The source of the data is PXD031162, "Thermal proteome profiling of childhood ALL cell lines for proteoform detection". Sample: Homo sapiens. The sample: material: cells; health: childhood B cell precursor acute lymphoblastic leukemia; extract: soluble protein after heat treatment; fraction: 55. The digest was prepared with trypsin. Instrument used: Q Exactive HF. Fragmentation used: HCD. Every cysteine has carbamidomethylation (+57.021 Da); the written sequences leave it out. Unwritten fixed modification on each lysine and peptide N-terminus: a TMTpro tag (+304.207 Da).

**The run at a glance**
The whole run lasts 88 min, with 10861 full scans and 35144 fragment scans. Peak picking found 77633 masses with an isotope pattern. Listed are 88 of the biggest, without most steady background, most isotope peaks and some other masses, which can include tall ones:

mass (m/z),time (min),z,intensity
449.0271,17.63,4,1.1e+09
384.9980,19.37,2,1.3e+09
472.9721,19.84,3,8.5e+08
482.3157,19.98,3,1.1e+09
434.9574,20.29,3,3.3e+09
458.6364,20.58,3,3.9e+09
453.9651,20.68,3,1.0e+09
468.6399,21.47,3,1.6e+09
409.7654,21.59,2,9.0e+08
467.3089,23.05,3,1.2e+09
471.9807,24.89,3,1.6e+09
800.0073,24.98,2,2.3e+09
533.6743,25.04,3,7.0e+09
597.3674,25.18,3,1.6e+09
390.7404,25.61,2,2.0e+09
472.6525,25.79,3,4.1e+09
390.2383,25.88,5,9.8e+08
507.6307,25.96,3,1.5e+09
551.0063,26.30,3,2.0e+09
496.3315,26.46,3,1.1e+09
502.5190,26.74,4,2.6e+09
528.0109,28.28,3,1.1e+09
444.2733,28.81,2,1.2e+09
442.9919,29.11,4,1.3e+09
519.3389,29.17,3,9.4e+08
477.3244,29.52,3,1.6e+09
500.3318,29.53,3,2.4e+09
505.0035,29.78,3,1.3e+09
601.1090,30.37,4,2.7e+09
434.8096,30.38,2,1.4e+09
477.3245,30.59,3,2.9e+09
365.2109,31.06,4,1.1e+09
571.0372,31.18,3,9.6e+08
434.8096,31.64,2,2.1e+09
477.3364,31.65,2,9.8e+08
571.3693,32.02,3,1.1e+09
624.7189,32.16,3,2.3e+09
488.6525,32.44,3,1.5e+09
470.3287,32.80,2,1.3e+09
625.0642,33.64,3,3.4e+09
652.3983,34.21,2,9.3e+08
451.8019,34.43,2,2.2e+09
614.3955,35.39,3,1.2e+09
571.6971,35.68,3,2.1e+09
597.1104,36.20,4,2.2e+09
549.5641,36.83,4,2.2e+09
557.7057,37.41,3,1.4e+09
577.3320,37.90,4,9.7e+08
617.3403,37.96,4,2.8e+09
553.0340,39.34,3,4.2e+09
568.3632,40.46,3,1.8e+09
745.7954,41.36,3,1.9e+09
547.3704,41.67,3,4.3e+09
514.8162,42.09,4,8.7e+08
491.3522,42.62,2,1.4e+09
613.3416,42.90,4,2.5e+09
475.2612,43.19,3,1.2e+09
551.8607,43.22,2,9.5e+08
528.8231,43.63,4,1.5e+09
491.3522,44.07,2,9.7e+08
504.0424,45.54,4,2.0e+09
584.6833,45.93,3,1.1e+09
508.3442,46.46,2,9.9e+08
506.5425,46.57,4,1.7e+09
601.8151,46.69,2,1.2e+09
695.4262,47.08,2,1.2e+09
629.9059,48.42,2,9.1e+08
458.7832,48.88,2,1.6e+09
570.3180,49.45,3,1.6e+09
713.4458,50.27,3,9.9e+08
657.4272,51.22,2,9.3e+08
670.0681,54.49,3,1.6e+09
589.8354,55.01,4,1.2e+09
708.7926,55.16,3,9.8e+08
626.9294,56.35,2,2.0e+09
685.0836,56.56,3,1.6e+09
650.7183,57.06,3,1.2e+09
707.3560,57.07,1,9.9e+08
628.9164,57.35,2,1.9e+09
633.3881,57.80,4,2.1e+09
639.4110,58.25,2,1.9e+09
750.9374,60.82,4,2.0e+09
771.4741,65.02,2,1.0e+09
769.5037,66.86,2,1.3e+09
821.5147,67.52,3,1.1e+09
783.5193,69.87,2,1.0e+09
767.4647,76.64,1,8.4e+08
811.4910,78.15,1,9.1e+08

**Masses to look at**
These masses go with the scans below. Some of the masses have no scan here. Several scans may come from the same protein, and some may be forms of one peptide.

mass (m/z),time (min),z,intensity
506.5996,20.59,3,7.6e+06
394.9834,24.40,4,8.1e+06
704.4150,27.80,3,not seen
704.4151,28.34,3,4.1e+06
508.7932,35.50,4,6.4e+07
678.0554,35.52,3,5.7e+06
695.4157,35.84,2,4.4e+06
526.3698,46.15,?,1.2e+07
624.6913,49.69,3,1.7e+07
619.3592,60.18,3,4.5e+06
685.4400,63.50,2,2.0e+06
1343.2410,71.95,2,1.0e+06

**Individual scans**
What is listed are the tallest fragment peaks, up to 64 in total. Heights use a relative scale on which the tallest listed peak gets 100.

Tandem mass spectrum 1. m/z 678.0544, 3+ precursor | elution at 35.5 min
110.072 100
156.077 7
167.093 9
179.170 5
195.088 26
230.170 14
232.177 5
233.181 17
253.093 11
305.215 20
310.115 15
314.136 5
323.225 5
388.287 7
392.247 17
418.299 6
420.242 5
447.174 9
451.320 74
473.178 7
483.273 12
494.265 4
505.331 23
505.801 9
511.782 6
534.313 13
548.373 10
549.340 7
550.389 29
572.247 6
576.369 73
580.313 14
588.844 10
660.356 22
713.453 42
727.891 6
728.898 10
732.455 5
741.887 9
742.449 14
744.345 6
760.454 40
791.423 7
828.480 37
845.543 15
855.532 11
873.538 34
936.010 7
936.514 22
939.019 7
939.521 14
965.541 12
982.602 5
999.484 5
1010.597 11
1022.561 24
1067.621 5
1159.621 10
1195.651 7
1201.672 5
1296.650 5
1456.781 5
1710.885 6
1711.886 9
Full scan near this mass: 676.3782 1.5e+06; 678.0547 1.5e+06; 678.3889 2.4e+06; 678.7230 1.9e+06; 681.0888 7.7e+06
Best match: SLAPSIHGHDYVK
ID confidence: 0.99
Assigned peaks: 110.07: Imm-H, 167.09: internal HG-CO, 195.09: internal HG, 253.09: internal HD, 305.22: tag ion, 310.12: internal GHD, 392.25: b(1), 447.17: internal HGHD, 451.32: y(1), 473.18: internal GHDY, 483.27: y(5)++, 505.33: b(2), 505.80: b(7)++, 511.78: y(6)++, 534.31: b(8)++, 548.37: a(3), 550.39: y(2), 576.37: b(3), 580.31: y(7)++, 660.36: b(10)++, 713.45: y(3), 728.90: y(10)++, 732.46: a(5), 741.89: b(11)++, 742.45: b(5)-H2O, 760.45: b(5), 791.42: b(12)++, 828.48: y(4), 845.54: a(6), 855.53: b(6)-H2O, 873.54: b(6), 965.54: y(5), 982.60: a(7), 1010.60: b(7), 1022.56: y(6), 1067.62: b(8), 1159.62: y(7), 1456.78: y(10)

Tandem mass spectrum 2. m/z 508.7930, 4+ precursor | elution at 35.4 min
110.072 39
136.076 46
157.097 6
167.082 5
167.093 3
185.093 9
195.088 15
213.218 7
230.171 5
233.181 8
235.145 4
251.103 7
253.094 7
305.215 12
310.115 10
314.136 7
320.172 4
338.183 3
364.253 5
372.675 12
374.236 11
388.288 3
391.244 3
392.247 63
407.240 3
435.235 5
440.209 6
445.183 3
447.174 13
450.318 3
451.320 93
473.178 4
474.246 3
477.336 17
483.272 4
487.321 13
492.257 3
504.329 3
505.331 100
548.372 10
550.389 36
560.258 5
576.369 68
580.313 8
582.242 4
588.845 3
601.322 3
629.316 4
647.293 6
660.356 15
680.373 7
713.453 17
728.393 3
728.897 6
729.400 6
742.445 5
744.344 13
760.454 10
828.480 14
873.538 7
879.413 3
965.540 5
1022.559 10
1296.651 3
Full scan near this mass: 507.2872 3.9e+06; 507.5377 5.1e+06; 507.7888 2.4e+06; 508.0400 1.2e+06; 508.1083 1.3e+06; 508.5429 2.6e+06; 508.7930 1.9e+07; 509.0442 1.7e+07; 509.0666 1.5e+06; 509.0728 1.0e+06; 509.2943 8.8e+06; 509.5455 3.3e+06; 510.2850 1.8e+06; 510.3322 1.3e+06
The same neutral mass as scan 1, in a different charge state and at about the same time. Shared peaks include that scan's y(2), y(3), y(4), y(5), y(5)++, y(6), y(7)++ and y(10)++.
Best match: SLAPSIHGHDYVK
ID confidence: 0.99
Assigned peaks: 110.07: Imm-H, 136.08: Imm-Y, 157.10: internal PS-CO, 167.08: internal PS-H2O, 167.09: internal HG-CO, 185.09: internal PS, 195.09: internal HG, 253.09: internal HD, 305.22: tag ion, 310.12: internal GHD, 320.17: internal SIH-H2O, 338.18: internal SIH, 364.25: a(1), 392.25: b(1), 435.24: internal PSIH, 447.17: internal HGHD, 451.32: y(1), 473.18: internal GHDY, 477.34: a(2), 483.27: y(5)++, 487.32: b(2)-H2O, 492.26: internal PSIHG, 505.33: b(2), 548.37: a(3), 550.39: y(2), 576.37: b(3), 580.31: y(7)++, 629.32: internal PSIHGH, 660.36: b(10)++, 680.37: y(9)++, 713.45: y(3), 728.90: y(10)++, 729.40: y(10)++ M+1, 742.45: b(5)-H2O, 760.45: b(5), 828.48: y(4), 873.54: b(6), 965.54: y(5), 1022.56: y(6)

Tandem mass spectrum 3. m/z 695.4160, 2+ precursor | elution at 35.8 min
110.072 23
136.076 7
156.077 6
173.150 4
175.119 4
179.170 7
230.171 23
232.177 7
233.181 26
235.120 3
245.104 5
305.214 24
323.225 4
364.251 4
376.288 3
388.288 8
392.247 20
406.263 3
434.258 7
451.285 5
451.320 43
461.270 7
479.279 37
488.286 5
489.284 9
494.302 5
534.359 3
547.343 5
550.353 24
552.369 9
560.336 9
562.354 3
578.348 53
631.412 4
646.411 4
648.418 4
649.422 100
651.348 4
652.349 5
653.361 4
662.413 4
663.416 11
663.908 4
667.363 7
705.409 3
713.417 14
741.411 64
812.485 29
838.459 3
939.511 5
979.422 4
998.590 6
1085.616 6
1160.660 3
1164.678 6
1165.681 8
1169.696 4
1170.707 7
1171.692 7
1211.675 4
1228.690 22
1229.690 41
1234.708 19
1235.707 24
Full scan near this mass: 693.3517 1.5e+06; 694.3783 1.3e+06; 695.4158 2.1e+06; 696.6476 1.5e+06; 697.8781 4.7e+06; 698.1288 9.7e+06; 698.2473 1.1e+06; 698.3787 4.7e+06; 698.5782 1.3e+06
Best match: SSVYPTK
ID confidence: 0.99
Assigned peaks: 136.08: Imm-Y, 305.21: tag ion, 364.25: a(1), 392.25: b(1), 451.29: a(2), 451.32: y(1), 461.27: b(2)-H2O, 479.28: b(2), 534.36: y(2)-H2O, 550.35: a(3), 552.37: y(2), 560.34: b(3)-H2O, 578.35: b(3), 631.41: y(3)-H2O, 649.42: y(3), 713.42: a(4), 741.41: b(4), 812.49: y(4), 838.46: b(5), 939.51: b(6), 998.59: y(6)

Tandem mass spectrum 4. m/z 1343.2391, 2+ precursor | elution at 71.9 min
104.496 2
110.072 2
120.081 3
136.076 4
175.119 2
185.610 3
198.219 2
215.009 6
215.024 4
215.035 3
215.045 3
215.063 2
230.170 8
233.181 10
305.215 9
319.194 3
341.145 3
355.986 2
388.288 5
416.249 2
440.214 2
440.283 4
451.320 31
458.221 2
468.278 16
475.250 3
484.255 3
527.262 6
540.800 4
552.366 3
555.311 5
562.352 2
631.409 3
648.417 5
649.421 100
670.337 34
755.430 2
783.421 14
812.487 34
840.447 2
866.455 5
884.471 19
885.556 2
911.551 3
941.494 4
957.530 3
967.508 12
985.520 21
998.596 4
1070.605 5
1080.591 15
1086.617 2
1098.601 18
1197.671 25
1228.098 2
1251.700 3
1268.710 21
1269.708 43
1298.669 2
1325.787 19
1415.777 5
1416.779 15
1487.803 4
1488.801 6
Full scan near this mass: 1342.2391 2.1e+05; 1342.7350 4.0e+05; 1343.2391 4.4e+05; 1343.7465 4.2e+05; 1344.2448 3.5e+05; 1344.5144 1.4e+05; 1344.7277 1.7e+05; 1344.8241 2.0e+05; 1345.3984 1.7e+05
Best match: YSDLTTLVAFPSSSVYPTK at M+1
ID confidence: 0.99
Assigned peaks: 120.08: Imm-F, 136.08: Imm-Y, 305.22: tag ion, 440.28: a(1), 451.32: y(1), 468.28: b(1), 552.37: y(2), 555.31: b(2), 631.41: y(3)-H2O, 649.42: y(3), 670.34: b(3), 755.43: a(4), 783.42: b(4), 812.49: y(4), 866.46: b(5)-H2O, 884.47: b(5), 911.55: y(5), 967.51: b(6)-H2O, 985.52: b(6), 998.60: y(6), 1070.61: a(7), 1080.59: b(7)-H2O, 1098.60: b(7), 1197.67: b(8), 1251.70: y(9)-H2O, 1268.71: b(9), 1269.71: y(9), 1415.78: b(10), 1416.78: y(10), 1487.80: y(11), 1488.80: y(11) M+1

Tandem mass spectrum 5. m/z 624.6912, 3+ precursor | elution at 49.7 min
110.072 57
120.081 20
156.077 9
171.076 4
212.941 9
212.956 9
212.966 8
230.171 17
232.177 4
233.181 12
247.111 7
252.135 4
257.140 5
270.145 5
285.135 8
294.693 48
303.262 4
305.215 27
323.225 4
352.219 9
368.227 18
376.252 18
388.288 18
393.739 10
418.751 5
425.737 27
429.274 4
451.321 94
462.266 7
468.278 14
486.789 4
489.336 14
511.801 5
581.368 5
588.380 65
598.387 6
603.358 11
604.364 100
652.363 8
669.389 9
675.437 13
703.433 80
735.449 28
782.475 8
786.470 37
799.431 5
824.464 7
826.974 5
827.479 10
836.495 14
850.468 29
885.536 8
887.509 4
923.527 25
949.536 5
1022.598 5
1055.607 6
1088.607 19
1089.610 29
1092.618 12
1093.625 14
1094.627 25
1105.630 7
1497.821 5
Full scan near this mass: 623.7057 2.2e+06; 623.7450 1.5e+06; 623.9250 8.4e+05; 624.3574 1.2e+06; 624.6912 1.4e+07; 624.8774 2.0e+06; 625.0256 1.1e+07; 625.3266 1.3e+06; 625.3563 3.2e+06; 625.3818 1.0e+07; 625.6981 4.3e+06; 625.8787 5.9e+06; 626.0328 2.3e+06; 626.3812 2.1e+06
Best match: ALDVM(ox)VSTFHK
ID confidence: 0.99
Assigned peaks: 110.07: Imm-H, 120.08: Imm-F, 247.11: internal VM(ox), 257.14: internal FH-CO, 285.14: internal FH, 294.69: y(2)++, 305.22: tag ion, 368.23: y(3)++, 376.25: b(1), 418.75: y(4)++, 451.32: y(1), 462.27: y(5)++, 489.34: b(2), 511.80: y(6)++, 588.38: y(2), 603.36: precursor-CH4SO+++, 604.36: b(3), 675.44: a(4), 703.43: b(4), 735.45: y(3), 786.47: b(5)-CH4SO, 836.50: y(4), 850.47: b(5), 885.54: b(6)-CH4SO, 923.53: y(5), 949.54: b(6), 1022.60: y(6), 1105.63: y(7)-CH4SO

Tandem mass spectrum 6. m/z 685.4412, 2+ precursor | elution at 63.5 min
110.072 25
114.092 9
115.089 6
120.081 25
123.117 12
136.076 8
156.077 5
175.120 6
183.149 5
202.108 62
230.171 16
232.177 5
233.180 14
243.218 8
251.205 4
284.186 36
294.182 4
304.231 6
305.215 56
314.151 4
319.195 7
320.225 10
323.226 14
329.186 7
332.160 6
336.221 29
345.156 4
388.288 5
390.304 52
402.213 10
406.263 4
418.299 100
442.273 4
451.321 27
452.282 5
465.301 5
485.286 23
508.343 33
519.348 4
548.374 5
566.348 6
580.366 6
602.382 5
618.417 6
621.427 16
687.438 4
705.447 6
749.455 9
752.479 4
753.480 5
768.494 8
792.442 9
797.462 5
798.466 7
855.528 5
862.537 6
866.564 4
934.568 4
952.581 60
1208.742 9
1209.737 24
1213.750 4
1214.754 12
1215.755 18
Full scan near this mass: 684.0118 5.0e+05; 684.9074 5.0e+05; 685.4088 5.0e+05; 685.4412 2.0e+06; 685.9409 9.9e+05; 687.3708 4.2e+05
Best match: LPSFLGK
ID confidence: 0.99
Assigned peaks: 120.08: Imm-F, 305.22: tag ion, 314.15: internal PSF-H2O, 332.16: internal PSF, 390.30: a(1), 418.30: b(1), 451.32: y(1), 508.34: y(2), 602.38: b(3), 621.43: y(3), 749.46: b(4), 768.49: y(4), 855.53: y(5), 862.54: b(5), 934.57: y(6)-H2O, 952.58: y(6)

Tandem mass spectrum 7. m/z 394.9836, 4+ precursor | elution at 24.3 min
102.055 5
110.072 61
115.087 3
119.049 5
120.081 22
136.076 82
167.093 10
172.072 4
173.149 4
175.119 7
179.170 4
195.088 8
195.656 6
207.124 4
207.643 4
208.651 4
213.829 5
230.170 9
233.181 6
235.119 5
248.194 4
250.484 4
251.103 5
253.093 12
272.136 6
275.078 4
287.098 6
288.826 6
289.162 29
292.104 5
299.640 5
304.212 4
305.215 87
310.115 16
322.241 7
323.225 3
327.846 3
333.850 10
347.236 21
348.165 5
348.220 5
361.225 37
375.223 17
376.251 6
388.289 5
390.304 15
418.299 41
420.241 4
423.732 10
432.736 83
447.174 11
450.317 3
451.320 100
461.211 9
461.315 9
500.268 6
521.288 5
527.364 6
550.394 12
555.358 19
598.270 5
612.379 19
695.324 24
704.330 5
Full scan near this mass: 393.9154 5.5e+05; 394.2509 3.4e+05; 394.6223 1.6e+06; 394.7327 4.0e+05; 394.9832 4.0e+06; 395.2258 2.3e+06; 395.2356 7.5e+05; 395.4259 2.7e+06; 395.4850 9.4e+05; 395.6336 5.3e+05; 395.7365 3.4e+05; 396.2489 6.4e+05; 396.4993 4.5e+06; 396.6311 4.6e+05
Against scan 1, this peptide measures about 455.24 Da lighter. The peaks in common include that scan's y(1) and y(2). Shifted by that mass, divided by the ion's charge: that scan's b(6) to 418.30 (b(1) here), b(7) to 555.36 (b(2) here), b(8) to 612.38 (b(3) here), b(10)++ to 432.74 (b(5)++ here).
Best match: IHGHDYVK
ID confidence: 0.99
Assigned peaks: 110.07: Imm-H, 136.08: Imm-Y, 167.09: internal HG-CO, 195.09: internal HG, 250.48: b(4)+++, 253.09: internal HD, 288.83: b(5)+++, 305.22: tag ion, 310.12: internal GHD, 375.22: b(4)++, 390.30: a(1), 418.30: b(1), 423.73: b(5)-H2O++, 432.74: b(5)++, 447.17: internal HGHD, 451.32: y(1), 527.36: a(2), 550.39: y(2), 555.36: b(2), 612.38: b(3)

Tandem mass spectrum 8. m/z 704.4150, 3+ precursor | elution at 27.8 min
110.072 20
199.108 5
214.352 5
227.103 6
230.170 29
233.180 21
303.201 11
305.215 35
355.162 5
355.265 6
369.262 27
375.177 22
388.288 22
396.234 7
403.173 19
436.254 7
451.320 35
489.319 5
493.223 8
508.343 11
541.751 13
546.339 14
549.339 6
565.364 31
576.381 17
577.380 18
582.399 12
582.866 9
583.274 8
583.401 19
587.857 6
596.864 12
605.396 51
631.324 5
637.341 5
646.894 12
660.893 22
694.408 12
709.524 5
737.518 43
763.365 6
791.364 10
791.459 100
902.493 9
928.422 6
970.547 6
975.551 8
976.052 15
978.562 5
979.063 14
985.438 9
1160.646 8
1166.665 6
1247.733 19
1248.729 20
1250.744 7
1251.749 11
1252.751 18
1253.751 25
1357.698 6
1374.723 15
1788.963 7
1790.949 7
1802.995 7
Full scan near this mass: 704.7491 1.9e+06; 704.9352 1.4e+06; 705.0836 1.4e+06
Best match: KPE(me)NTQPENK
ID confidence: 0.90
Assigned peaks: 305.22: tag ion, 355.16: internal PE(me)N, 369.26: b(1)++, 396.23: y(4)++, 451.32: y(1), 489.32: b(3)++, 546.34: b(4)++, 565.36: y(2), 587.86: b(5)-H2O++, 596.86: b(5)++, 660.89: b(6)++, 694.41: y(3), 709.52: a(1), 737.52: b(1), 791.46: y(4), 902.49: y(5)-NH3, 1357.70: y(9)-NH3, 1374.72: y(9)

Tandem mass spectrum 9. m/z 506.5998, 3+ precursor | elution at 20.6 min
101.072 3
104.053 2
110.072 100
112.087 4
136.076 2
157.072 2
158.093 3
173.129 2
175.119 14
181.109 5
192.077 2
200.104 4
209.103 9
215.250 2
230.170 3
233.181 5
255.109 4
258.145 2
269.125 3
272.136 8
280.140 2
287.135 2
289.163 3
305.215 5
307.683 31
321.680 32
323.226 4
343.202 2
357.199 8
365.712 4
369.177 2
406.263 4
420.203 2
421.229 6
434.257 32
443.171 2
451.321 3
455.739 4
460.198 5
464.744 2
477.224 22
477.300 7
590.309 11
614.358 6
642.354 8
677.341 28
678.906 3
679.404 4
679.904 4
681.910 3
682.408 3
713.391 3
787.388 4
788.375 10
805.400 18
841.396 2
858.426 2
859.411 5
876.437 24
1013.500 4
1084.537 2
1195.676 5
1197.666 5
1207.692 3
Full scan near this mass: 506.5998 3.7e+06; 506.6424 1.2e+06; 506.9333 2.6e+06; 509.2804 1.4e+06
Best match: EAHAQSIGMNR
ID confidence: 0.99
Assigned peaks: 101.07: Imm-Q, 104.05: Imm-M, 110.07: Imm-H, 112.09: Imm-R-NH3, 158.09: y(1)-NH3, 175.12: y(1), 181.11: internal AH-CO, 200.10: internal AQ, 209.10: internal AH, 258.15: internal SIG, 269.13: internal AQS-H2O, 272.14: y(2)-NH3, 280.14: internal AHA, 287.14: internal AQS, 289.16: y(2), 305.22: tag ion, 321.68: b(3)++, 357.20: b(4)++, 406.26: a(1), 420.20: y(3), 421.23: b(5)++, 434.26: b(1), 455.74: b(6)-H2O++, 460.20: y(4)-NH3, 464.74: b(6)++, 477.22: y(4), 477.30: a(2), 590.31: y(5), 614.36: a(3), 642.35: b(3), 677.34: y(6), 713.39: b(4), 787.39: y(7)-H2O, 788.38: y(7)-NH3, 805.40: y(7), 858.43: y(8)-H2O, 859.41: y(8)-NH3, 876.44: y(8), 1013.50: y(9), 1084.54: y(10)

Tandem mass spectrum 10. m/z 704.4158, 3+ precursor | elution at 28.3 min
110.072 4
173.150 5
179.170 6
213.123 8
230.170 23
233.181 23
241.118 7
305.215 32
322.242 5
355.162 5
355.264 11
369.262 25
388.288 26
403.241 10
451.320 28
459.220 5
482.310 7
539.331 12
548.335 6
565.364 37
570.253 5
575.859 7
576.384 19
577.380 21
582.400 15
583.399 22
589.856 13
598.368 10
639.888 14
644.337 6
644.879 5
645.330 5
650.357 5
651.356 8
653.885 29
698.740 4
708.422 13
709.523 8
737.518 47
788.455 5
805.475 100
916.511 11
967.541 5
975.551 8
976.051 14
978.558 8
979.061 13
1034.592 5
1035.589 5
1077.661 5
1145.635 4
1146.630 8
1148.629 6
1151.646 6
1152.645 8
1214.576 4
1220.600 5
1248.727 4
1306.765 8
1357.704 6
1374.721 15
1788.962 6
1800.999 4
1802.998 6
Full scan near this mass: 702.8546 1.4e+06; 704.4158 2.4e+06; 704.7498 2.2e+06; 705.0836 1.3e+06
The same precursor as scan 8. A modification may sit on another residue here, which would move the fragments between the two sites. Shared peaks include scan 8's b(1), b(1)++, y(1), y(2) and y(9).
Best match: KPENTQPE(me)NK
ID confidence: 0.90
Assigned peaks: 213.12: internal PE(me)-CO, 241.12: internal PE(me), 305.22: tag ion, 355.16: internal PE(me)N, 369.26: b(1)++, 403.24: y(4)++, 451.32: y(1), 482.31: b(3)++, 539.33: b(4)++, 548.34: y(2)-NH3, 565.36: y(2), 570.25: internal PENTQ, 589.86: b(5)++, 644.88: b(6)-H2O++, 653.89: b(6)++, 698.74: precursor-NH3+++, 708.42: y(3), 709.52: a(1), 737.52: b(1), 788.46: y(4)-NH3, 805.48: y(4), 916.51: y(5)-NH3, 1077.66: b(4), 1148.63: y(7), 1306.77: b(6), 1357.70: y(9)-NH3, 1374.72: y(9)

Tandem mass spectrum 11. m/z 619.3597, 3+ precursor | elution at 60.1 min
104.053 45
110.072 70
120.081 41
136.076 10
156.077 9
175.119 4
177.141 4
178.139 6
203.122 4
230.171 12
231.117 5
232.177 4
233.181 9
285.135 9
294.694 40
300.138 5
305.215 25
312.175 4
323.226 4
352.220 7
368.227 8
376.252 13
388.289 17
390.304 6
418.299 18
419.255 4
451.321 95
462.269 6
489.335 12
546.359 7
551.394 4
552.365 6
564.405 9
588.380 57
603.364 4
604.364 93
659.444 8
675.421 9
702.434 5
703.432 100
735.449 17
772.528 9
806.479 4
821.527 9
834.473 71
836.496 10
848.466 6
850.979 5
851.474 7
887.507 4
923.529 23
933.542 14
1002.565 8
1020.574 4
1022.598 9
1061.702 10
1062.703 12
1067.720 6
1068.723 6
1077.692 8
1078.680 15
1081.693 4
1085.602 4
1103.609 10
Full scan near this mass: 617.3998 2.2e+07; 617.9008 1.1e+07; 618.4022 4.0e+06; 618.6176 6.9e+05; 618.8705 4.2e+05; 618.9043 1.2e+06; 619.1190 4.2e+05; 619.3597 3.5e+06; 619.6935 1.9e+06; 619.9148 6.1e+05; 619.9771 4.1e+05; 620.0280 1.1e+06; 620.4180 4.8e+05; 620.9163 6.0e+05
Against scan 5, the neutral mass is about 15.99 Da lighter. Shared peaks include that scan's y(2), y(2)++, y(3), y(3)++, y(4), y(5), y(5)++ and y(6). Moved by the same mass: that scan's b(5) to 834.47, b(6) to 933.54.
Best match: ALDVMVSTFHK
ID confidence: 0.99
Assigned peaks: 104.05: Imm-M, 110.07: Imm-H, 120.08: Imm-F, 203.12: internal VM-CO, 231.12: internal VM, 285.14: internal FH, 294.69: y(2)++, 305.22: tag ion, 368.23: y(3)++, 376.25: b(1), 451.32: y(1), 462.27: y(5)++, 489.34: b(2), 588.38: y(2), 604.36: b(3), 703.43: b(4), 735.45: y(3), 806.48: a(5), 834.47: b(5), 836.50: y(4), 923.53: y(5), 933.54: b(6), 1002.57: b(7)-H2O, 1020.57: b(7), 1022.60: y(6), 1103.61: b(8)-H2O

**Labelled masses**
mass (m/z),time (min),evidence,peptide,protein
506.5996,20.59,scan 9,EAHAQSIGMNR,MCM3
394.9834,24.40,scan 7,IHGHDYVK,MCM3
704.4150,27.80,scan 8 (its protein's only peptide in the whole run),KPE(me)NTQPENK,CEP97 (rests on one peptide)
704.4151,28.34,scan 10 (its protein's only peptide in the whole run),KPENTQPE(me)NK,CEP97 (rests on one peptide)
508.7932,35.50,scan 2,SLAPSIHGHDYVK,MCM3
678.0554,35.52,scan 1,SLAPSIHGHDYVK,MCM3
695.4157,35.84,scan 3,SSVYPTK,MCM3
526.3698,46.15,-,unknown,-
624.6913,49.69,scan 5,ALDVM(ox)VSTFHK,S100A4
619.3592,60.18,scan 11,ALDVMVSTFHK,S100A4
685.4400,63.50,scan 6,LPSFLGK,S100A4
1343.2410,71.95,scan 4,YSDLTTLVAFPSSSVYPTK at M+1,MCM3

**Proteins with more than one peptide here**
- Scans 1, 2, 3, 4, 7 and 9: 5 peptides of DNA replication licensing factor MCM3 (MCM3, P25205). These scans cover residues 159-177, 302-314 and 757-767 of its 808 residues.
- Scans 5, 6 and 11: 2 peptides of Protein S100-A4 (S100A4, P26447). These scans cover residues 8-18 and 42-48 of its 101 residues.